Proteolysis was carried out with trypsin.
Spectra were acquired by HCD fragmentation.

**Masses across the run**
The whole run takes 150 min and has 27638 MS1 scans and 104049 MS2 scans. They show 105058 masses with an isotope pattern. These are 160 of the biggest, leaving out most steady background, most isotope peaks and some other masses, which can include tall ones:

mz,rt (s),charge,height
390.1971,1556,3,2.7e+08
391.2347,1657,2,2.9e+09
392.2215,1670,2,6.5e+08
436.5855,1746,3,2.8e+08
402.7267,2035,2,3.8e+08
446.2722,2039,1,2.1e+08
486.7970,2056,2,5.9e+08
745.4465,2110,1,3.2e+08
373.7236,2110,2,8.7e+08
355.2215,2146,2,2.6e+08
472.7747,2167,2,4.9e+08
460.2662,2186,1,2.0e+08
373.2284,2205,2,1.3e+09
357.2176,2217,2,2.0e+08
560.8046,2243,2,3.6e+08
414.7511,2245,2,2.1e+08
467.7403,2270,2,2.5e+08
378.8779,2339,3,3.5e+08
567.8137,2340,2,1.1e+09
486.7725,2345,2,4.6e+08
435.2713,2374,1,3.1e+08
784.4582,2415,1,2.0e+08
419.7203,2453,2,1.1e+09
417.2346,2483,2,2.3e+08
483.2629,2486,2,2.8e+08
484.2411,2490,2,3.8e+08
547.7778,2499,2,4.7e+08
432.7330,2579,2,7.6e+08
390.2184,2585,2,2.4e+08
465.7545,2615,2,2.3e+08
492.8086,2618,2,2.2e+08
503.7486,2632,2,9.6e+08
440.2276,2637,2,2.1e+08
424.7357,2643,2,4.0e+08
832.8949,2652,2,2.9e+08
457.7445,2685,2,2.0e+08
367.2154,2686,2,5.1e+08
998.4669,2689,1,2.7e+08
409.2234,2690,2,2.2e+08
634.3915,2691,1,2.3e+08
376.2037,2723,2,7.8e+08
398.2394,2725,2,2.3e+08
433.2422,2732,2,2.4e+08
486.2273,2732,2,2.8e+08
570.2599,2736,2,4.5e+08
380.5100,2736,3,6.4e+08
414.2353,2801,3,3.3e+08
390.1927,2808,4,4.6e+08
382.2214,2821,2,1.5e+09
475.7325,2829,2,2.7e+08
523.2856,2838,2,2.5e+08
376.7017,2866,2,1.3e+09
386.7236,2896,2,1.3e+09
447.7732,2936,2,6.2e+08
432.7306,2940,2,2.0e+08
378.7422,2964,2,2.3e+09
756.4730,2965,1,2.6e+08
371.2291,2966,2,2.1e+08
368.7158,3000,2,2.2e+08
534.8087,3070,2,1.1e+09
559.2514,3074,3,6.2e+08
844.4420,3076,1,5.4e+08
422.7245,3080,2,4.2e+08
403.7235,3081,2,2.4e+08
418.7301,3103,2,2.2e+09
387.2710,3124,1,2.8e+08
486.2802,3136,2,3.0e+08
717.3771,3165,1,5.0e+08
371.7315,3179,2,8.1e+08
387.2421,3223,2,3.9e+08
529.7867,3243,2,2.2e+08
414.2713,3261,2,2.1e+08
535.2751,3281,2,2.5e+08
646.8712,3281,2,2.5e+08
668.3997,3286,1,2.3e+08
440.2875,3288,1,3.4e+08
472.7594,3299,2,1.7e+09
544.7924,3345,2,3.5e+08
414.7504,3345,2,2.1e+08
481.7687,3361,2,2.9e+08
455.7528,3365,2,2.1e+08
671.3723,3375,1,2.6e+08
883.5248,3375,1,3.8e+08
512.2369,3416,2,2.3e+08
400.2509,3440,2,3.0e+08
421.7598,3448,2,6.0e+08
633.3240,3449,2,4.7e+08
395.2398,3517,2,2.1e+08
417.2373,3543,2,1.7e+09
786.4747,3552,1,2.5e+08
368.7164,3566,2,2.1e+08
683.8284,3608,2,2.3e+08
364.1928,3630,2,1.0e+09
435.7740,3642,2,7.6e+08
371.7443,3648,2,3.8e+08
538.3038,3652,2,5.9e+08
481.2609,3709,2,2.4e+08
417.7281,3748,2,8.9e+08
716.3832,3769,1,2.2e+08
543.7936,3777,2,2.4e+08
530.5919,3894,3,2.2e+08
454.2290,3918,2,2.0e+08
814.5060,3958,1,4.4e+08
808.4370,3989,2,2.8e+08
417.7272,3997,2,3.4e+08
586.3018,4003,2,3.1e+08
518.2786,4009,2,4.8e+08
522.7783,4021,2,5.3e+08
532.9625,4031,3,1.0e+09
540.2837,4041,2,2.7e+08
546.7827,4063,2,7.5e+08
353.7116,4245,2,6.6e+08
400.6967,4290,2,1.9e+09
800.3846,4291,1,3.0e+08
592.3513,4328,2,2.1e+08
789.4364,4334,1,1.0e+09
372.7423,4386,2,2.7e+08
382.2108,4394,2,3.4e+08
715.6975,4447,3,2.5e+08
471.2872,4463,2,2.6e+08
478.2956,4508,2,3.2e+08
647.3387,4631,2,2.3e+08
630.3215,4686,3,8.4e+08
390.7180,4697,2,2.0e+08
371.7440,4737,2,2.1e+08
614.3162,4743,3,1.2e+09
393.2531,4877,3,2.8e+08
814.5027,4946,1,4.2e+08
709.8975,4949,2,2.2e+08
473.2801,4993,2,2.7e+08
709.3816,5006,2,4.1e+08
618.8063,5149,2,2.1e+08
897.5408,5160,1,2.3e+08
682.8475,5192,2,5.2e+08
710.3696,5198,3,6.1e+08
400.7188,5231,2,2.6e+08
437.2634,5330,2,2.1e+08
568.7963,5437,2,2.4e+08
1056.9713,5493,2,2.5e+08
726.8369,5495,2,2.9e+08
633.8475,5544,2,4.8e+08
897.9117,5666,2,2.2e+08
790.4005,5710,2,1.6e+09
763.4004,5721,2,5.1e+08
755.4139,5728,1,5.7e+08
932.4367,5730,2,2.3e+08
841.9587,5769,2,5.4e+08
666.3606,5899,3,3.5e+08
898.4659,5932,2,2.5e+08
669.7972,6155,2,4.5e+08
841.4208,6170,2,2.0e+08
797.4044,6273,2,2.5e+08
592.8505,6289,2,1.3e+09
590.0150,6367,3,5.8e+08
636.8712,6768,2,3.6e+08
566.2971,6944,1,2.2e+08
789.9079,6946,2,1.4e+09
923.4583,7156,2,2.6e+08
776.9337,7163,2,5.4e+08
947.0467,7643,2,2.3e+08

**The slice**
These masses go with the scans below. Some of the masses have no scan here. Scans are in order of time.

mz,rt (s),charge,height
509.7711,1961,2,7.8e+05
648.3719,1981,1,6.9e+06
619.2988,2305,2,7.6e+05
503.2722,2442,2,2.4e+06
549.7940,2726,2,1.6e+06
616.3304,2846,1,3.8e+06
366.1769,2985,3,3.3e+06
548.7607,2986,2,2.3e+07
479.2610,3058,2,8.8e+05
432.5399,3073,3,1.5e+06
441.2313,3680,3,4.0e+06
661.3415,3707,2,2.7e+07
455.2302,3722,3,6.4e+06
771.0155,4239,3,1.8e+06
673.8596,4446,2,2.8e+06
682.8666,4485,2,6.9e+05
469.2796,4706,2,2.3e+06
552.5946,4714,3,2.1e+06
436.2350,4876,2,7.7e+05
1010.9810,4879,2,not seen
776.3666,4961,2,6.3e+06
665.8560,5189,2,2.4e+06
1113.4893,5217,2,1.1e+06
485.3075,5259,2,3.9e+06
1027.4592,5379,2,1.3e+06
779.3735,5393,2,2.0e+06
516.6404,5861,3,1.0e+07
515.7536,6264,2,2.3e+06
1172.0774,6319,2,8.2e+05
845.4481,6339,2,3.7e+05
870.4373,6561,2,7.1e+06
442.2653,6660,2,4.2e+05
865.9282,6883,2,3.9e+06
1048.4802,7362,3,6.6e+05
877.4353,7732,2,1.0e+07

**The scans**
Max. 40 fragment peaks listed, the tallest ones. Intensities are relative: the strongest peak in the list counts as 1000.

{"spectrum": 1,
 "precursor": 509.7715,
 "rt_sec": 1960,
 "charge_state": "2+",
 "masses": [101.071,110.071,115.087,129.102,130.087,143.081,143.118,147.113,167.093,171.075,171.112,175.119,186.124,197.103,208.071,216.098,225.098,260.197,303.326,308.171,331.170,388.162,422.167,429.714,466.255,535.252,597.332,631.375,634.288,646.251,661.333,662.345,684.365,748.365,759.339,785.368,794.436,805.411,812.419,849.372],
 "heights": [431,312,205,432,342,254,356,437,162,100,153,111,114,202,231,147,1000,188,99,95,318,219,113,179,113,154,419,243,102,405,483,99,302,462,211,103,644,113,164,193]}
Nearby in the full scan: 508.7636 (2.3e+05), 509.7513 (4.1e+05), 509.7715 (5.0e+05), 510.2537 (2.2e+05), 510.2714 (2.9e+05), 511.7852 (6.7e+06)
Top candidate: SHYSGNIIK
ID confidence: 99%
Other possibilities: nothing close
Assigned peaks: immonium H at 110.071, y1-H2O at 129.102, y1-NH3 at 130.087, y1 at 147.113, a2 at 197.103, b2 at 225.098, y2 at 260.197, b3 at 388.162, int(YSGN) at 422.167, y8(2+) at 466.255, y6 at 631.375, b6 at 646.251, b7 at 759.339, y7 at 794.436

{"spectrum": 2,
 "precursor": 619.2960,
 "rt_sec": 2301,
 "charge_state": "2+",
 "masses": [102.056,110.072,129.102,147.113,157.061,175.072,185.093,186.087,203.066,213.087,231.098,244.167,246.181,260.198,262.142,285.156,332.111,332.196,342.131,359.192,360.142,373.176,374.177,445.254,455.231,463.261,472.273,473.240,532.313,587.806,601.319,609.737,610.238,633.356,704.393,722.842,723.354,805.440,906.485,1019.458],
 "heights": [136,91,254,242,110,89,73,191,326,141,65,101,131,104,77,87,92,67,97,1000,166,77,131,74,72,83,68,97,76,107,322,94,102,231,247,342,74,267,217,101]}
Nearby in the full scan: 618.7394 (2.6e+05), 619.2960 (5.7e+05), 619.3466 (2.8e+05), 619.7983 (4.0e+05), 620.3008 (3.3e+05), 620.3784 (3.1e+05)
Top candidate: SDETTATSLNAK
ID confidence: 99%
Other possibilities: nothing close
Assigned peaks: immonium E at 102.056, y1-H2O at 129.102, y1 at 147.113, a2 at 175.072, b2 at 203.066, b3 at 332.111, y3 at 332.196, y5 at 532.313, y6 at 633.356, y7 at 704.393, y8 at 805.440, y9 at 906.485

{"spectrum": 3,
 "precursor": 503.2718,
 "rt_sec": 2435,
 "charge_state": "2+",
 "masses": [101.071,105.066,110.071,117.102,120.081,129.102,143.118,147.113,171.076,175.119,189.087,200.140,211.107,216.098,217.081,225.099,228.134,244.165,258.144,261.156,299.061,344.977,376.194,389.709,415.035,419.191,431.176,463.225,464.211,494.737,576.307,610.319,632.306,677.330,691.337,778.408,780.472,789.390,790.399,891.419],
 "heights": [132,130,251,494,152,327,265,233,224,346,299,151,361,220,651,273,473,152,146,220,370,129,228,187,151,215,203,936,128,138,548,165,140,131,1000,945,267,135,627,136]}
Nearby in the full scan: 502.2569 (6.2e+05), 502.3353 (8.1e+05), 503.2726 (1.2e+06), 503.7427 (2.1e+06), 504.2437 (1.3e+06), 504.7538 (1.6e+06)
Top candidate: VQPASYVNK
ID confidence: 98%
Other possibilities: nothing close
Assigned peaks: immonium Q at 101.071, y1-H2O at 129.102, y1 at 147.113, a2 at 200.140, b2-NH3 at 211.107, b2 at 228.134, y2 at 261.156, y7(2+) at 389.709, int(PASY) at 419.191, int(SYVN) at 464.211, y5 at 610.319, int(PASYVN) at 632.306, y7 at 778.408

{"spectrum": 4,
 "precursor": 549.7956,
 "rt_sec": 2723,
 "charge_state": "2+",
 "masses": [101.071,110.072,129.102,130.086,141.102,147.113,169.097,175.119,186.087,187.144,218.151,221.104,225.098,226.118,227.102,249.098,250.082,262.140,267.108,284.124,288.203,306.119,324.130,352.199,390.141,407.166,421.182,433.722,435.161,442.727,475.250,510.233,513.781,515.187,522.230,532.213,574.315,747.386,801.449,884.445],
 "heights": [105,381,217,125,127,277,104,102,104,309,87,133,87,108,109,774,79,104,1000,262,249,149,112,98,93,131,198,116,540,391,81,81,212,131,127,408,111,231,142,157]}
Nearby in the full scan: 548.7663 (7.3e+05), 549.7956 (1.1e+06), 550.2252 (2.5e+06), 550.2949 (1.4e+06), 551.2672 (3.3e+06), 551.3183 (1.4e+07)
Top candidate: TIHSGLDIDK
ID confidence: 90%
Other possibilities: nothing close
Assigned peaks: immonium H at 110.072, y1-H2O at 129.102, y1-NH3 at 130.086, y1 at 147.113, a2 at 187.144, y2 at 262.140, b3 at 352.199, y8-H2O(2+) at 433.722, y8(2+) at 442.727, y7 at 747.386, y8 at 884.445

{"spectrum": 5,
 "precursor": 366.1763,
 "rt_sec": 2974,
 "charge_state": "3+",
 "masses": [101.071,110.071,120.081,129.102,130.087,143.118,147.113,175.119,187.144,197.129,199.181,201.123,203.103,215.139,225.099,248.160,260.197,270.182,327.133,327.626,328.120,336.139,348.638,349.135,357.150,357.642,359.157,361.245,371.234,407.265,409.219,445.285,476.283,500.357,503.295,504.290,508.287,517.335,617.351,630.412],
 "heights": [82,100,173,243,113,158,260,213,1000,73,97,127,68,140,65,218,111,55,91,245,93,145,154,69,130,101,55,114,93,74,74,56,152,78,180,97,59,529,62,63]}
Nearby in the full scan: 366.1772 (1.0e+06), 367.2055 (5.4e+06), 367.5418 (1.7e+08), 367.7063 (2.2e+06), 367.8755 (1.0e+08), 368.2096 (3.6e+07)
Top candidate: KDDDTDFLK
ID confidence: 90%
Other possibilities: nothing close
Assigned peaks: immonium F at 120.081, y1-H2O at 129.102, y1-NH3 at 130.087, y1 at 147.113, y2 at 260.197, b3 at 359.157, y3 at 407.265, y4-H2O at 504.290

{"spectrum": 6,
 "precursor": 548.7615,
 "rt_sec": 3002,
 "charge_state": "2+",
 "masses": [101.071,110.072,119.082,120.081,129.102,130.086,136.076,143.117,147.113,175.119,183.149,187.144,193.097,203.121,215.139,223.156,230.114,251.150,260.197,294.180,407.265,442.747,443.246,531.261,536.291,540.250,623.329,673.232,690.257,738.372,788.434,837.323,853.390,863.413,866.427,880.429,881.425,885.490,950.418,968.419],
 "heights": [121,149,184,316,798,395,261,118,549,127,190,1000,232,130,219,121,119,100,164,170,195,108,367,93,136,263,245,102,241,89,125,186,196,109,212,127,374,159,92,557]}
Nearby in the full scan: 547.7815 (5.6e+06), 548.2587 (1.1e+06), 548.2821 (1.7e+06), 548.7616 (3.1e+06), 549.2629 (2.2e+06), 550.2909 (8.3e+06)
Same neutral mass as scan 5, in a different charge state and at about the same time. Shared peaks include that scan's y1, y2 and y3.
Top candidate: KDDDTDFLK
ID confidence: 99%
Other possibilities: nothing close
Assigned peaks: immonium F at 120.081, y1-H2O at 129.102, y1-NH3 at 130.086, y1 at 147.113, y2 at 260.197, y3 at 407.265, parent-NH3(2+) at 540.250, b6-NH3 at 673.232, b6 at 690.257, y6 at 738.372, b7 at 837.323, y7 at 853.390, b8 at 950.418, y8 at 968.419

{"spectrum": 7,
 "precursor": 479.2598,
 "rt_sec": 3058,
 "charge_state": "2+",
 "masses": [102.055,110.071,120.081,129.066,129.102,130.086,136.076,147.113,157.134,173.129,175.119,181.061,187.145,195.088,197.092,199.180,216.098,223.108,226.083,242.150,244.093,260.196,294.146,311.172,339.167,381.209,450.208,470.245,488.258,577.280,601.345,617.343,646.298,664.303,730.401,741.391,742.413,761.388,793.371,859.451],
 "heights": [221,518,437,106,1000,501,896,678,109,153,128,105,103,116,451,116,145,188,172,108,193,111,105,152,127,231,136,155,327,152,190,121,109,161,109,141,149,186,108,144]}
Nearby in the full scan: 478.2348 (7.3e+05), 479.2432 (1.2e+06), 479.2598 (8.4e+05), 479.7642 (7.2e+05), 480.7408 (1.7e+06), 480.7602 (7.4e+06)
Top candidate: ENILFGHK
ID confidence: 98%
Other possibilities: nothing close
Assigned peaks: a1 at 102.055, immonium H at 110.071, immonium F at 120.081, y1-H2O at 129.102, y1-NH3 at 130.086, y1 at 147.113, a2 at 216.098, b2-H2O at 226.083, b2 at 244.093, b3-H2O at 339.167, y4 at 488.258, y5 at 601.345

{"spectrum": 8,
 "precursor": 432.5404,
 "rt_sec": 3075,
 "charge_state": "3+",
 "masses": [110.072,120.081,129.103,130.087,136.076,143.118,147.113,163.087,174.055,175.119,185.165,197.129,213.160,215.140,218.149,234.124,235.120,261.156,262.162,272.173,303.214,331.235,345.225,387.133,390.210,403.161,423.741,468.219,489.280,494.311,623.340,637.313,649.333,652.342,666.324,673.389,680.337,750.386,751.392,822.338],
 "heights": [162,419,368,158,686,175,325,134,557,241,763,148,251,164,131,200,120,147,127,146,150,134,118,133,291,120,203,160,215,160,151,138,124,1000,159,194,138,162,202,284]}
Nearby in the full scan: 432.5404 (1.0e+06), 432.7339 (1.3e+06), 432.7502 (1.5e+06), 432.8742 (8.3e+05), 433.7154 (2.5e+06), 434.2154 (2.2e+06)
Top candidate: no peptide assigned

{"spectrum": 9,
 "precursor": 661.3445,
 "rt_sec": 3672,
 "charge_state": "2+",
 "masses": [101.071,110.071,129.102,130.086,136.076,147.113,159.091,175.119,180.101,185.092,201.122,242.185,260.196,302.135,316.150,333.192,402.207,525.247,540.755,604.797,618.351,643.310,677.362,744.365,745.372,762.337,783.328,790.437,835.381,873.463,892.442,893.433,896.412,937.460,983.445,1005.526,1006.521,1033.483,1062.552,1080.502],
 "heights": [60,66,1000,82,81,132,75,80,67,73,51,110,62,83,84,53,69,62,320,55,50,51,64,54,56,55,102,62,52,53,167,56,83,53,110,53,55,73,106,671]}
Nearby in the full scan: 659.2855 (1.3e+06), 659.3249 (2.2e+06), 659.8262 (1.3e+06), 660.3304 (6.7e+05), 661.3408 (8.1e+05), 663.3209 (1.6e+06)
Top candidate: LKPSIEEFC[+57.0215]AK
ID confidence: 99%
Other possibilities: nothing close
Assigned peaks: y1-H2O at 129.102, y1-NH3 at 130.086, y1 at 147.113, y2-NH3 at 201.122, b2 at 242.185, y4 at 525.247, y9(2+) at 540.755, y10(2+) at 604.797, y6 at 783.328, y7 at 896.412, y8 at 983.445, y9 at 1080.502

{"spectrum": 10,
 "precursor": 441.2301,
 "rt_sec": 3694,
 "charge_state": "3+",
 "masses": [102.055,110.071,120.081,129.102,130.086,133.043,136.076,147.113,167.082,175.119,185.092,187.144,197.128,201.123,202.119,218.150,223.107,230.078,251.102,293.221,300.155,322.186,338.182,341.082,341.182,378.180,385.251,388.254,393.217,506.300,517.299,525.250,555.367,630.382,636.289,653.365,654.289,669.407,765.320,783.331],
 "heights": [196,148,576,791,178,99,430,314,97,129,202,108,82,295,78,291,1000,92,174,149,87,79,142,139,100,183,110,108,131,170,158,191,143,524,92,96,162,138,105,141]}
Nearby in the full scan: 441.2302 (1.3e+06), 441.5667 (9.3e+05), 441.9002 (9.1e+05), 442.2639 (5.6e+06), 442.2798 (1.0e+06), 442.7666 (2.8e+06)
The same neutral mass as scan 9, in a different charge state and at about the same time. Shared peaks include that scan's y1, y4 and y6.
Top candidate: LKPSIEEFC[+57.0215]AK
ID confidence: 99%
Other possibilities: nothing close
Assigned peaks: immonium E at 102.055, immonium F at 120.081, y1-H2O at 129.102, y1-NH3 at 130.086, immonium C(cam) at 133.043, y1 at 147.113, y2-NH3 at 201.123, y2 at 218.150, y3 at 378.180, y4 at 525.250, y5 at 654.289, y6-H2O at 765.320, y6 at 783.331

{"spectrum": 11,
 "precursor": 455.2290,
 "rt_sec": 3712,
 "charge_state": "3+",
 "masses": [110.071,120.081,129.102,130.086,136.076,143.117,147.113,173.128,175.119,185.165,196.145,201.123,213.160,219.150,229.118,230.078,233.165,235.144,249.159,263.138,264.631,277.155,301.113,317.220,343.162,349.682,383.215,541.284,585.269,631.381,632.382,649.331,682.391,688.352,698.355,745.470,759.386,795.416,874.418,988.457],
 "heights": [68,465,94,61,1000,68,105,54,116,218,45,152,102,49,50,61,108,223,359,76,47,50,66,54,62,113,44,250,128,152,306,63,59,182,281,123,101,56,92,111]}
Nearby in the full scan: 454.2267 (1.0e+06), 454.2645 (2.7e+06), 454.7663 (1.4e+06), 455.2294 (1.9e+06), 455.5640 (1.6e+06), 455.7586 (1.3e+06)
Top candidate: VYINDAFGTAHR
ID confidence: 99%
Other possibilities: nothing close
Assigned peaks: immonium H at 110.071, immonium F at 120.081, immonium Y at 136.076, y1 at 175.119, int(ND) at 230.078, a2 at 235.144, int(YI-CO) at 249.159, b2 at 263.138, int(YI) at 277.155, int(NDA) at 301.113, int(IND) at 343.162, y3 at 383.215, y5 at 541.284, y6 at 688.352, y7 at 759.386, y8 at 874.418, y9 at 988.457

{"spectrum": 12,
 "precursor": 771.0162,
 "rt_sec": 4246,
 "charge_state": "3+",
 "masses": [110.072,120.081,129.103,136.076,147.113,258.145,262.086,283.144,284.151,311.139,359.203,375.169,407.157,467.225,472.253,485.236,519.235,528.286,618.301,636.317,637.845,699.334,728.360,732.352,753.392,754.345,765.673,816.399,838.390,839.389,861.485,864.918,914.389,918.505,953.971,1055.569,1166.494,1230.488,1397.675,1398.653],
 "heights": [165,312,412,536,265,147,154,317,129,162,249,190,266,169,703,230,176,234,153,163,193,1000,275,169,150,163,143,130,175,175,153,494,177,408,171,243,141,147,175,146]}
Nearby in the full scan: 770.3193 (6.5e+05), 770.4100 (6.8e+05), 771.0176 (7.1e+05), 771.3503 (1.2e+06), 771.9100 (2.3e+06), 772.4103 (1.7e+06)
Top candidate: KGEST[+79.9663]PPHPPENLSSSFYEK
ID confidence: 35%
Other possibilities: KGES[+79.9663]TPPHPPENLSSSFYEK, probability 20%; anything else, probability 45%
Assigned peaks for the first candidate: immonium H at 110.072, immonium F at 120.081, y1-H2O at 129.103, immonium Y at 136.076, y1 at 147.113, y2-H2O at 258.145, b5-H3PO4 at 485.236, y12(2+) at 699.334, y14(2+) at 816.399, y15(2+) at 864.918, b8 at 914.389, y12 at 1397.675

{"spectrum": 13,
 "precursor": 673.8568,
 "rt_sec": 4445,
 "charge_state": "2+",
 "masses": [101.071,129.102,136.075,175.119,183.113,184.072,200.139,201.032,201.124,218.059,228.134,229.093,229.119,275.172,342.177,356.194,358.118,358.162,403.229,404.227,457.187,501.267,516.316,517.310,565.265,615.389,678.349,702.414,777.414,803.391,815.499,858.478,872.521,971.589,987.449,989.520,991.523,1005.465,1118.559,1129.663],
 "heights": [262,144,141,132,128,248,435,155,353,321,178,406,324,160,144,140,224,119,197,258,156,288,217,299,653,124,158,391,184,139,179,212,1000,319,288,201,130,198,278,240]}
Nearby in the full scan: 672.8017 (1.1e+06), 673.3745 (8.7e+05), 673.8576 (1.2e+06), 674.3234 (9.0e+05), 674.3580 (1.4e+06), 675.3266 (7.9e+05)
Top candidate: NLQDVVIPSSM[+15.9949]K
ID confidence: 90%
Other possibilities: nothing close
Assigned peaks: immonium Q at 101.071, y1-H2O at 129.102, a2 at 200.139, b2 at 228.134, b3 at 356.194, y5-CH4SO at 501.267, y5 at 565.265, y6 at 678.349, y7 at 777.414, y8-H2O at 858.478, y9 at 991.523

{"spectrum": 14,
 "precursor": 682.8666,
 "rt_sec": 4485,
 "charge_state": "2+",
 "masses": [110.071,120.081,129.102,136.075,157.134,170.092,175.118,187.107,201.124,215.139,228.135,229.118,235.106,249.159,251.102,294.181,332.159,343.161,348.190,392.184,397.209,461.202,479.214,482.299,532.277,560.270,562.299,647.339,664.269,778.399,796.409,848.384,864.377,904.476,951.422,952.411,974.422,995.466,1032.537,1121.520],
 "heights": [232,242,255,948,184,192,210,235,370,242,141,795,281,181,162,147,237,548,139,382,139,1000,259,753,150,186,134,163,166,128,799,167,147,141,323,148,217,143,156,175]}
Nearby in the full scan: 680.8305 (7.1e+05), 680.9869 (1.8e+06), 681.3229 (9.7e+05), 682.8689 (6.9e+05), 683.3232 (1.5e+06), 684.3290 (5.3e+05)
Top candidate: LNDLIPHTQWK
ID confidence: 99%
Other possibilities: nothing close
Assigned peaks: immonium H at 110.071, y1-H2O at 129.102, b2 at 228.135, b3 at 343.161, y4 at 562.299, y6-H2O at 778.399, y6 at 796.409, b8 at 904.476, b9 at 1032.537

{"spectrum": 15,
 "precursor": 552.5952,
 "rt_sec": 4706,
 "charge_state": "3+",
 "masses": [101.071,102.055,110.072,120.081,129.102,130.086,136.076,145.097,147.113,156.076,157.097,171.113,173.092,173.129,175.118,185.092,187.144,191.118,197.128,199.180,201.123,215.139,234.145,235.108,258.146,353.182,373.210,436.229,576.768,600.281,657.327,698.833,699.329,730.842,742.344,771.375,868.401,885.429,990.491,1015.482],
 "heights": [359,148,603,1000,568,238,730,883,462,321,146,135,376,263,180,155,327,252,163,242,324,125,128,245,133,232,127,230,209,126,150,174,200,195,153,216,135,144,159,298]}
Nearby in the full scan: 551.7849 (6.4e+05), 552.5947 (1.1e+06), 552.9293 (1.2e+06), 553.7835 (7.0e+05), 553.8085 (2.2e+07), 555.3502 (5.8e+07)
Top candidate: TASPFHFETTNFEK
ID confidence: 90%
Other possibilities: nothing close
Assigned peaks: immonium E at 102.055, immonium H at 110.072, immonium F at 120.081, y1-H2O at 129.102, y1-NH3 at 130.086, a2 at 145.097, y1 at 147.113, int(SP-CO) at 157.097, b2 at 173.092, int(SP) at 185.092, y2-H2O at 258.146, y9(2+) at 576.768, y11(2+) at 698.833, y11(2+) isotope at 699.329, y12(2+) at 742.344, y7 at 868.401, y8 at 1015.482

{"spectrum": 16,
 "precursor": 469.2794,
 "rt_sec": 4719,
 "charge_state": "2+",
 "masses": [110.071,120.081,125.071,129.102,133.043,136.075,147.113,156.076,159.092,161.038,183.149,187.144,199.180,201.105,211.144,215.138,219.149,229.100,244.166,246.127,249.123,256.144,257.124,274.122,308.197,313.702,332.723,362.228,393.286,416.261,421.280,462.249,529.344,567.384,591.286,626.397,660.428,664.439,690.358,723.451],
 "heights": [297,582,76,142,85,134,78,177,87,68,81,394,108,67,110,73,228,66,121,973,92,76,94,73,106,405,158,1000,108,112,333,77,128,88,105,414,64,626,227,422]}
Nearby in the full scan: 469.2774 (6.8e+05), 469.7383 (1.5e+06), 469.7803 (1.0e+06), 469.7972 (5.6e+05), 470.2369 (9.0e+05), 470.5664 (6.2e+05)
Top candidate: C[+57.0215]IPPLLPK
ID confidence: 95%
Other possibilities: nothing close
Assigned peaks: y1-H2O at 129.102, a1 at 133.043, y1 at 147.113, y2 at 244.166, a2 at 246.127, b2 at 274.122, int(IPP) at 308.197, y6(2+) at 332.723, int(IPPL) at 421.280, y5 at 567.384, y6 at 664.439

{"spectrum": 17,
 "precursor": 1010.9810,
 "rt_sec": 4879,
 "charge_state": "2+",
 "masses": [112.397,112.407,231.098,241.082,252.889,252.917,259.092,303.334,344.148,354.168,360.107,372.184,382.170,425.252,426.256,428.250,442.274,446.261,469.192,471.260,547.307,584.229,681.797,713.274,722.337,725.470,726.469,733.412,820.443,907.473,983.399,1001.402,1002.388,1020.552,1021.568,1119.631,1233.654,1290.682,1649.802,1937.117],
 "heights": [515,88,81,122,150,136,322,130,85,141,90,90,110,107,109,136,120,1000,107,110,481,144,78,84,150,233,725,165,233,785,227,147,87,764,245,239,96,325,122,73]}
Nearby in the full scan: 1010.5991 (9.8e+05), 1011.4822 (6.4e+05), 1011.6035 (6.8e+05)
Top candidate: EELDDEGNVISSSVTPTTK
ID confidence: 99%
Other possibilities: nothing close
Assigned peaks: a2 at 231.098, b2-H2O at 241.082, b2 at 259.092, b3-H2O at 354.168, b3 at 372.184, y4-H2O at 428.250, y4 at 446.261, b4-H2O at 469.192, y5 at 547.307, b5-H2O at 584.229, b6-H2O at 713.274, y7 at 733.412, y8 at 820.443, y9 at 907.473, b9-H2O at 983.399, b9 at 1001.402, y10 at 1020.552, y11 at 1119.631, y12 at 1233.654, y13 at 1290.682, y16 at 1649.802

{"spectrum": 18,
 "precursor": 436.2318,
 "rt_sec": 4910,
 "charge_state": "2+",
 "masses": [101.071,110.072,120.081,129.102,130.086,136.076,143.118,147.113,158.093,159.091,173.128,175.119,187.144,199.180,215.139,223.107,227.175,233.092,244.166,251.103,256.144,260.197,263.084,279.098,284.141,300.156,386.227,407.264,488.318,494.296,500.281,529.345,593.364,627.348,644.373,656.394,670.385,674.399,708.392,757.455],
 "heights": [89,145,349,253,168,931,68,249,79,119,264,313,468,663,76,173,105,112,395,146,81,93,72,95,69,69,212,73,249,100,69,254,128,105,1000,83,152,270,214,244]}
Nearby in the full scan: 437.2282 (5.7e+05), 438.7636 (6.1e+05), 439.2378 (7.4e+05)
Top candidate: YDVSFLK
ID confidence: 99%
Other possibilities: nothing close
Assigned peaks: immonium F at 120.081, y1-H2O at 129.102, y1-NH3 at 130.086, immonium Y at 136.076, y1 at 147.113, a2 at 251.103, y2 at 260.197, b2 at 279.098, y3 at 407.264, y4 at 494.296, y5 at 593.364, y6 at 708.392

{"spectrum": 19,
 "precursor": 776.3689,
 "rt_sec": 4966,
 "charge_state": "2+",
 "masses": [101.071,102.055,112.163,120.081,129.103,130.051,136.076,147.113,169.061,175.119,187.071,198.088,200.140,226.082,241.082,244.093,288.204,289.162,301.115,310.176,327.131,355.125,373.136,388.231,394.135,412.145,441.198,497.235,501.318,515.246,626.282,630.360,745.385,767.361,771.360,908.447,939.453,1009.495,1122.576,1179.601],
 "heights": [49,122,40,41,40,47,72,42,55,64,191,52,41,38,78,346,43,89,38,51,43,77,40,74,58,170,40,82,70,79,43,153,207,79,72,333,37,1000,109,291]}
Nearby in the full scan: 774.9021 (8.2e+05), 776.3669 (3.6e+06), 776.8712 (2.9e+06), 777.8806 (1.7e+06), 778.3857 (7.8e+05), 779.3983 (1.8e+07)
Top candidate: EGGEGITYDELVNR
ID confidence: 99%
Other possibilities: nothing close
Assigned peaks: a1 at 102.055, immonium Y at 136.076, b2-H2O at 169.061, y1 at 175.119, b2 at 187.071, b3-H2O at 226.082, b3 at 244.093, y2 at 289.162, int(GGEG) at 301.115, b4-H2O at 355.125, b4 at 373.136, y3 at 388.231, b5-H2O at 412.145, y4 at 501.318, b7-H2O at 626.282, y5 at 630.360, y6 at 745.385, parent-H2O(2+) at 767.361, y7 at 908.447, y8 at 1009.495, y9 at 1122.576, y10 at 1179.601

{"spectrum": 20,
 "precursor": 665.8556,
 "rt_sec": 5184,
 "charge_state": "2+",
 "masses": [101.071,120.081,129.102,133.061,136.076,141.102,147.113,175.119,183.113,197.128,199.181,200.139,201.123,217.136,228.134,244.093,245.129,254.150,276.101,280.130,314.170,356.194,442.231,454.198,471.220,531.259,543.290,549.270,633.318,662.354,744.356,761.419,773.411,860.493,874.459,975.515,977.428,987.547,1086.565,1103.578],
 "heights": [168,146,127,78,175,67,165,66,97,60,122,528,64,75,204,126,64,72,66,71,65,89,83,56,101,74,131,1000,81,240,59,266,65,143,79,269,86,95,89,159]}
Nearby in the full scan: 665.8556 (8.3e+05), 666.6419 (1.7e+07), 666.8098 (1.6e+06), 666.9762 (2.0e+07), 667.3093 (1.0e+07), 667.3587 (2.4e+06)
Against scan 13, this peptide measures about 16.00 Da lighter. The peaks in common include scan 13's b2 and b3. Shifted by that mass: that scan's y5 to 549.270, y6 to 662.354, y7 to 761.419, y9 to 975.515.
Top candidate: NLQDVVIPSSMK
ID confidence: 99%
Other possibilities: nothing close
Assigned peaks: immonium Q at 101.071, y1-H2O at 129.102, y1 at 147.113, a2 at 200.139, b2 at 228.134, int(QD) at 244.093, int(DVV) at 314.170, b3 at 356.194, int(QDVV) at 442.231, b4-NH3 at 454.198, b4 at 471.220, y5-H2O at 531.259, y10-H2O(2+) at 543.290, y5 at 549.270, y6 at 662.354, y7 at 761.419, y8 at 860.493, y9 at 975.515, y10 at 1103.578

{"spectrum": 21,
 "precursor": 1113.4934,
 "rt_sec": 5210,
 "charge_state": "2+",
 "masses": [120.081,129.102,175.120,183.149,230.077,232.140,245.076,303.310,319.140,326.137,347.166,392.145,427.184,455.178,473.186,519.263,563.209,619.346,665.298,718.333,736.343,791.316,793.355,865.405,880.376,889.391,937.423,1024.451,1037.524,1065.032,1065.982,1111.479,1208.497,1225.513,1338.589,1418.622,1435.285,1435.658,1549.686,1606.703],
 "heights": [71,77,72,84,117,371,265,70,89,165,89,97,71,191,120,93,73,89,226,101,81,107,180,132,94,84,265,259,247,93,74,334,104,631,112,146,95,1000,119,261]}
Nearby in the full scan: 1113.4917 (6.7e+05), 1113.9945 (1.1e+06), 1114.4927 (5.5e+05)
Top candidate: EVDEFGNPINSSGSGAGNFDGR
ID confidence: 99%
Other possibilities: nothing close
Assigned peaks: immonium F at 120.081, y1 at 175.120, y2 at 232.140, int(DE) at 245.076, int(FGN) at 319.140, b3-H2O at 326.137, y3 at 347.166, int(DEF) at 392.145, b4-H2O at 455.178, b4 at 473.186, y6 at 665.298, y15(2+) at 718.333, y7 at 736.343, b7 at 791.316, y8 at 793.355, y9 at 880.376, y10 at 937.423, y11 at 1024.451, y12 at 1111.479, y13-NH3 at 1208.497, y13 at 1225.513, y14 at 1338.589, y15-NH3 at 1418.622, y15 at 1435.658, y16 at 1549.686, y17 at 1606.703

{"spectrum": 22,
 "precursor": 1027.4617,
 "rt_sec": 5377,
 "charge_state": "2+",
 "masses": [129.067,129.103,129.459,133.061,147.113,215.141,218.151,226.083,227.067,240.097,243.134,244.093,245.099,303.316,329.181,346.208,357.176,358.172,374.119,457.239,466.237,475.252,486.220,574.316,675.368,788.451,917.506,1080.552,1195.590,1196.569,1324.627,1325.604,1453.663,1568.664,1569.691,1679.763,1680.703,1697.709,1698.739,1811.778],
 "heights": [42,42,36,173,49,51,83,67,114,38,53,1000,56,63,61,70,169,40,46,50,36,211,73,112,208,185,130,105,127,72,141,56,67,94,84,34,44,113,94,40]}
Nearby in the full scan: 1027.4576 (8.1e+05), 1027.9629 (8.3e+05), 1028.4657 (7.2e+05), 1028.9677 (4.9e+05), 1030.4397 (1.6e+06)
Top candidate: DQIEDEEDYELTVEQAK
ID confidence: 99%
Other possibilities: nothing close
Assigned peaks: y1-H2O at 129.103, y1 at 147.113, int(LT) at 215.141, y2 at 218.151, b2-H2O at 226.083, b2-NH3 at 227.067, int(IE) at 243.134, b2 at 244.093, a3 at 329.181, y3 at 346.208, b3 at 357.176, int(EDE) at 374.119, y4-H2O at 457.239, y4 at 475.252, b4 at 486.220, y5 at 574.316, y6 at 675.368, y7 at 788.451, y8 at 917.506, y9 at 1080.552, y10 at 1195.590, y11 at 1324.627, y12 at 1453.663, y14-NH3 at 1680.703

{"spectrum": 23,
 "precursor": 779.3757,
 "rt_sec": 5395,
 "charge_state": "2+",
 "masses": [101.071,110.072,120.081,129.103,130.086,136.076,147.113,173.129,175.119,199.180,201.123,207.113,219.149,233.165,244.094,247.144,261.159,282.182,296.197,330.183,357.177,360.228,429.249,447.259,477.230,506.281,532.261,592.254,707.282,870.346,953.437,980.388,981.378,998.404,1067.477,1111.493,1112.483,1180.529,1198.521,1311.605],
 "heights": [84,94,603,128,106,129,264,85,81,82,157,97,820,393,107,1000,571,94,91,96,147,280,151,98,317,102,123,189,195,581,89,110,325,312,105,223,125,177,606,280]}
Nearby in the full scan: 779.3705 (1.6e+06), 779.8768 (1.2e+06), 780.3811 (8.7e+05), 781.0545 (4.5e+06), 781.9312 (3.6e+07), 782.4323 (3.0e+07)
Top candidate: VFLSLQYDDGGSEK
ID confidence: 99%
Other possibilities: nothing close
Assigned peaks: immonium Q at 101.071, immonium F at 120.081, y1-H2O at 129.103, y1-NH3 at 130.086, immonium Y at 136.076, y1 at 147.113, int(LS-CO) at 173.129, int(LS) at 201.123, a2 at 219.149, int(FL-CO) at 233.165, b2 at 247.144, int(FL) at 261.159, b3 at 360.228, b4-H2O at 429.249, b4 at 447.259, y5 at 477.230, y6 at 592.254, y7 at 707.282, y8 at 870.346, y9-H2O at 980.388, y9-NH3 at 981.378, y9 at 998.404, y10 at 1111.493, y11 at 1198.521, y12 at 1311.605

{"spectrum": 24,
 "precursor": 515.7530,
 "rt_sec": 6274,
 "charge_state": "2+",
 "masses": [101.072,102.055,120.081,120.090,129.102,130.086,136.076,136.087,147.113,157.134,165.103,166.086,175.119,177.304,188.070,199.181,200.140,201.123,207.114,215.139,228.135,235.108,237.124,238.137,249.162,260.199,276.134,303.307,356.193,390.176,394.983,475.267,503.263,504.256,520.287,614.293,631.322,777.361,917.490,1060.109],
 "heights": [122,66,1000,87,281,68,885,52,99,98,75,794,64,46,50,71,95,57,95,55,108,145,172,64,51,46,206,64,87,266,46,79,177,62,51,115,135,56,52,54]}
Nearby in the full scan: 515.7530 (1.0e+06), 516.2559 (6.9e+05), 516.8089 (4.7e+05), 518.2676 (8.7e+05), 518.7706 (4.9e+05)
Top candidate: FQNIQYAF
ID confidence: 99%
Other possibilities: nothing close
Assigned peaks: immonium Q at 101.072, immonium F at 120.081, immonium Y at 136.076, y1 at 166.086, int(NI-CO) at 200.140, int(YA-CO) at 207.114, int(NI) at 228.135, int(YA) at 235.108, y2 at 237.124, b2 at 276.134, int(QNI) at 356.193, b3 at 390.176, a4 at 475.267, b4 at 503.263, b5-NH3 at 614.293, b5 at 631.322, b6-NH3 at 777.361

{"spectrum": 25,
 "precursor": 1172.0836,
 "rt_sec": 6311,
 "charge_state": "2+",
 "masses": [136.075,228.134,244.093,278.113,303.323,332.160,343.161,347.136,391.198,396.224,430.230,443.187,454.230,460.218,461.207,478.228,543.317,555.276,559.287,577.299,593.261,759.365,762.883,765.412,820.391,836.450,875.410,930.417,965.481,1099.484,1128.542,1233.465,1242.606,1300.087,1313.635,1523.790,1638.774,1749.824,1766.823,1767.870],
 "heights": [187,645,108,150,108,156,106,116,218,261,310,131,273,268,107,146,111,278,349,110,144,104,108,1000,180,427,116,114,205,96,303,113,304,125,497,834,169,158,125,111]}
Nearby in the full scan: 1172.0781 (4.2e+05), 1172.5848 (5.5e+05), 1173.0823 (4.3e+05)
Top candidate: LNYSVQDPIANYEAPITSGYK
ID confidence: 99%
Other possibilities: nothing close
Assigned peaks: immonium Y at 136.075, b2 at 228.134, int(QD) at 244.093, int(NY) at 278.113, int(VQD) at 343.161, b3 at 391.198, int(PIAN) at 396.224, y4 at 454.230, b4-H2O at 460.218, b4-NH3 at 461.207, b4 at 478.228, y5 at 555.276, b5-H2O at 559.287, b5 at 577.299, y7 at 765.412, b7 at 820.391, y8 at 836.450, y16-NH3(2+) at 875.410, y9 at 965.481, y10 at 1128.542, y11 at 1242.606, y12 at 1313.635, y14 at 1523.790, y15 at 1638.774, y16-NH3 at 1749.824

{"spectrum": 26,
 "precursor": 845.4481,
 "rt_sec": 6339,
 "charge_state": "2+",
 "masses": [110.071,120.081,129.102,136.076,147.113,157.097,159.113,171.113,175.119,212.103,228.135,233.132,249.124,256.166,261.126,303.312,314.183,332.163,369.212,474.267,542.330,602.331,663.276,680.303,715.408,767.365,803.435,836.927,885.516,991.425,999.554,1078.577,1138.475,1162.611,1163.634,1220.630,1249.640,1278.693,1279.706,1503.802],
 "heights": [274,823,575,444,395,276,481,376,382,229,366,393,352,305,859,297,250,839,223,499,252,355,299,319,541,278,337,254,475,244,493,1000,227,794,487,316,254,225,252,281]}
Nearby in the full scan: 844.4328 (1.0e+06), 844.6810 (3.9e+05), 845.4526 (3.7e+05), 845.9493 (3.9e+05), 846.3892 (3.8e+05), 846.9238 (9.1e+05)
Top candidate: SVGGGGLYNGIIQGLER
ID confidence: 99%
Other possibilities: nothing close
Assigned peaks: immonium Y at 136.076, a2 at 159.113, y1 at 175.119, int(GGL) at 228.135, y4 at 474.267, y5 at 602.331, y6 at 715.408, parent-NH3(2+) at 836.927, y8 at 885.516, y9 at 999.554, y10 at 1162.611, y15 at 1503.802

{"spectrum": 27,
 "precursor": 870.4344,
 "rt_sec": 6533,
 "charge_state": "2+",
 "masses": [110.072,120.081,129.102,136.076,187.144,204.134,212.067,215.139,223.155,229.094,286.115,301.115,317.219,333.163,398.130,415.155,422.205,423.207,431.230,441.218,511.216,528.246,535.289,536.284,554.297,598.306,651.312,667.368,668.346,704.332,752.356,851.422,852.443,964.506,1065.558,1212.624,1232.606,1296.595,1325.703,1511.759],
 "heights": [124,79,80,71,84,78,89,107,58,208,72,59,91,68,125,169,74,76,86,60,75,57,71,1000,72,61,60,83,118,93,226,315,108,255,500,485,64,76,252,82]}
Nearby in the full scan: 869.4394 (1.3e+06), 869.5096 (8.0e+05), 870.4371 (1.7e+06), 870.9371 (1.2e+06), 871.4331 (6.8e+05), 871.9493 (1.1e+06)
Top candidate: NNGELFTLVTDPTYR
ID confidence: 99%
Other possibilities: nothing close
Assigned peaks: immonium F at 120.081, immonium Y at 136.076, int(TL-CO) at 187.144, b2-NH3 at 212.067, int(TL) at 215.139, b2 at 229.094, b3 at 286.115, int(NGE) at 301.115, b4-NH3 at 398.130, b4 at 415.155, y3-NH3 at 422.205, b5-NH3 at 511.216, b5 at 528.246, y4 at 536.284, y10-NH3(2+) at 598.306, y5 at 651.312, y6 at 752.356, y7 at 851.422, y8 at 964.506, y9 at 1065.558, y10 at 1212.624, y11 at 1325.703, y13 at 1511.759

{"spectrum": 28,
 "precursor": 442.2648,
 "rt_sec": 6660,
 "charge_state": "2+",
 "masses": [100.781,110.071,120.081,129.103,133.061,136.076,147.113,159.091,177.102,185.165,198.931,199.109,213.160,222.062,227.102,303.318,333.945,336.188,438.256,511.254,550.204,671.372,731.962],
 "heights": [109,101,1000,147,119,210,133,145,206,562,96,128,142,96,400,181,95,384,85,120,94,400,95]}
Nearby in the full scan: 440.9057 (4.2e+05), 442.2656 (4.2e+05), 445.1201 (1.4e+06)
Top candidate: no peptide assigned

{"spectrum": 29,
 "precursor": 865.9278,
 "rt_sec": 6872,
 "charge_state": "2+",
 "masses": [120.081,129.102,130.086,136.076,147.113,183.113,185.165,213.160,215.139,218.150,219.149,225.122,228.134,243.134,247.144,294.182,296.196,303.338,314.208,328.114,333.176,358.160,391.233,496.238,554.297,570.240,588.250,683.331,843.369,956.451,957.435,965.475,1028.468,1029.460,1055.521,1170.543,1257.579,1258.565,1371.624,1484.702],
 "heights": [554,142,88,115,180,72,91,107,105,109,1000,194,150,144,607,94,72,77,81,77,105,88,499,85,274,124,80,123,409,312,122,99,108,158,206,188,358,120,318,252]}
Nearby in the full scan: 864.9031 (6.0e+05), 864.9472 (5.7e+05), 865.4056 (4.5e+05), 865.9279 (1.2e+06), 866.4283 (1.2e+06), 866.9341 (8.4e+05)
Top candidate: FVLNSDVIC[+57.0215]EYPFK
ID confidence: 99%
Other possibilities: nothing close
Assigned peaks: immonium F at 120.081, y1-H2O at 129.102, y1-NH3 at 130.086, immonium Y at 136.076, y1 at 147.113, int(VL-CO) at 185.165, int(VL) at 213.160, a2 at 219.149, int(LN) at 228.134, b2 at 247.144, y2 at 294.182, y3 at 391.233, y4 at 554.297, y6 at 843.369, y7 at 956.451, y8 at 1055.521, y9 at 1170.543, y10 at 1257.579, y11 at 1371.624, y12 at 1484.702

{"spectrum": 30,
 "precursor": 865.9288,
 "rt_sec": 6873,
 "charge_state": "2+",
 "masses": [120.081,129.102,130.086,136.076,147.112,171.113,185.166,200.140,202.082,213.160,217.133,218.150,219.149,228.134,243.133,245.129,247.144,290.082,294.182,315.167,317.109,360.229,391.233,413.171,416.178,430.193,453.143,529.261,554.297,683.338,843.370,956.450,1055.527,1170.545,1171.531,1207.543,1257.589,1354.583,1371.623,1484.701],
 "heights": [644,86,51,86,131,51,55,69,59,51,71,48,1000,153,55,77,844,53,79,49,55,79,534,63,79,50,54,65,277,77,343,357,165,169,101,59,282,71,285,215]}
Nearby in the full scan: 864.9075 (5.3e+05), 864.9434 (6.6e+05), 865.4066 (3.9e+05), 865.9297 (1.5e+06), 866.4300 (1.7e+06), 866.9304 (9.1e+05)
The same precursor as scan 29 and at about the same time. Recurring here: scan 29's y4, y6, y7, y8, y9, y10, y11 and y12.
Top candidate: FVLNSDVIC[+57.0215]EYPFK
ID confidence: 99%
Other possibilities: nothing close
Assigned peaks: immonium F at 120.081, y1-H2O at 129.102, y1-NH3 at 130.086, immonium Y at 136.076, y1 at 147.112, int(VL-CO) at 185.166, int(LN-CO) at 200.140, int(NS) at 202.082, int(VL) at 213.160, int(PF-CO) at 217.133, a2 at 219.149, int(LN) at 228.134, int(PF) at 245.129, b2 at 247.144, int(C[+57.0215]E) at 290.082, y2 at 294.182, int(LNS) at 315.167, int(NSD) at 317.109, b3 at 360.229, y3 at 391.233, int(NSDV) at 416.178, int(LNSD) at 430.193, int(C[+57.0215]EY) at 453.143, y4 at 554.297, y5 at 683.338, y6 at 843.370, y7 at 956.450, y8 at 1055.527, y9 at 1170.545, y10 at 1257.589, y11-NH3 at 1354.583, y11 at 1371.623, y12 at 1484.701

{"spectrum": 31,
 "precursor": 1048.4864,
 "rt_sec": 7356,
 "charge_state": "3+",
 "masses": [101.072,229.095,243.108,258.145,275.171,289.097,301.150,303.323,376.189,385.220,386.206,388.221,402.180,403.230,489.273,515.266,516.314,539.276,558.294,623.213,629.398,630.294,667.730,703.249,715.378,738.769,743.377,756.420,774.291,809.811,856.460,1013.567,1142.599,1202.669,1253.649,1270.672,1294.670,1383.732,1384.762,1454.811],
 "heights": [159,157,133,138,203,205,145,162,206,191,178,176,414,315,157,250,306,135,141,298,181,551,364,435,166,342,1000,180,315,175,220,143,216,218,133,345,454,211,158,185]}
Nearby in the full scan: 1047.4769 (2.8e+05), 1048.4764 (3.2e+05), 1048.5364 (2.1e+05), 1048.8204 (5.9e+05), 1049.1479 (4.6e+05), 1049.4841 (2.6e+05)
Top candidate: NNDEDDDDTASAAAAAAAAIQEQQQLLQQK
ID confidence: 90%
Other possibilities: nothing close
Assigned peaks: immonium Q at 101.072, b2 at 229.095, y2-NH3 at 258.145, y2 at 275.171, int(ASAA) at 301.150, y3-H2O at 385.220, y3-NH3 at 386.206, y3 at 403.230, y4 at 516.314, y5 at 629.398, y8 at 1013.567, y9 at 1142.599, y10-NH3 at 1253.649, y10 at 1270.672, y11 at 1383.732, y12 at 1454.811

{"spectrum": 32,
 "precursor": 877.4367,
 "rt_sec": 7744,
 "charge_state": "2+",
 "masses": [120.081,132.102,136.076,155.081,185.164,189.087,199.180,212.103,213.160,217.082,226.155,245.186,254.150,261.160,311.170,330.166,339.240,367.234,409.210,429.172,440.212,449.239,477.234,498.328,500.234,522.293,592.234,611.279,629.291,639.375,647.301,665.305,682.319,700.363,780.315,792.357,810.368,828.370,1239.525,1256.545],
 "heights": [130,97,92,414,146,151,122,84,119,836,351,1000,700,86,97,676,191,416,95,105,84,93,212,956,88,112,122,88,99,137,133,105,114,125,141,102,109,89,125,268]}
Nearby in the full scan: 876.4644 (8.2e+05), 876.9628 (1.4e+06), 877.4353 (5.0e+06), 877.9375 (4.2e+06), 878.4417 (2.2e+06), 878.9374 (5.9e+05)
Top candidate: SEIFSTYADNQPGVLI
ID confidence: 99%
Other possibilities: nothing close
Assigned peaks: immonium F at 120.081, y1 at 132.102, immonium Y at 136.076, int(PG) at 155.081, int(VL-CO) at 185.164, a2 at 189.087, int(VL) at 213.160, b2 at 217.082, y2 at 245.186, int(PGV) at 254.150, int(IF) at 261.160, b3 at 330.166, int(PGVL) at 367.234, int(ADNQ) at 429.172, a4 at 449.239, b4 at 477.234, y5 at 498.328, b6-H2O at 647.301, b7-H2O at 810.368, b7 at 828.370, b11-NH3 at 1239.525, b11 at 1256.545

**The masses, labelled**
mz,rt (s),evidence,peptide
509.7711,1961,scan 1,SHYSGNIIK
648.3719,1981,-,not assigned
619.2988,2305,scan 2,SDETTATSLNAK
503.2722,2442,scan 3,VQPASYVNK
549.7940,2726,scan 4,TIHSGLDIDK
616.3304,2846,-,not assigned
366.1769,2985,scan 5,KDDDTDFLK
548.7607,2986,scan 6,KDDDTDFLK
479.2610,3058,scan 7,ENILFGHK
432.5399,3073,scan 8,not assigned
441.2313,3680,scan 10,LKPSIEEFC[+57.0215]AK
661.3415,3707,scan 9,LKPSIEEFC[+57.0215]AK
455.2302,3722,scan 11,VYINDAFGTAHR
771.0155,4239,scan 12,KGEST[+79.9663]PPHPPENLSSSFYEK (only a guess)
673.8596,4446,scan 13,NLQDVVIPSSM[+15.9949]K
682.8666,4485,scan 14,LNDLIPHTQWK
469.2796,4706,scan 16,C[+57.0215]IPPLLPK
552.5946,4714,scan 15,TASPFHFETTNFEK
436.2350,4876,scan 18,YDVSFLK
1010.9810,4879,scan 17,EELDDEGNVISSSVTPTTK
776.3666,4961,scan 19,EGGEGITYDELVNR
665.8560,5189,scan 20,NLQDVVIPSSMK
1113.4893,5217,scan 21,EVDEFGNPINSSGSGAGNFDGR
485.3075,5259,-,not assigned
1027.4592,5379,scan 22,DQIEDEEDYELTVEQAK
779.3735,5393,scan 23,VFLSLQYDDGGSEK
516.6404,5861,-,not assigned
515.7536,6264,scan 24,FQNIQYAF
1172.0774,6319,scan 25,LNYSVQDPIANYEAPITSGYK
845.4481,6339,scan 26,SVGGGGLYNGIIQGLER
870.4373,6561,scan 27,NNGELFTLVTDPTYR
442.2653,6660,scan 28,not assigned
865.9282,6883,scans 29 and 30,FVLNSDVIC[+57.0215]EYPFK
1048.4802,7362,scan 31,NNDEDDDDTASAAAAAAAAIQEQQQLLQQK
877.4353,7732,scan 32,SEIFSTYADNQPGVLI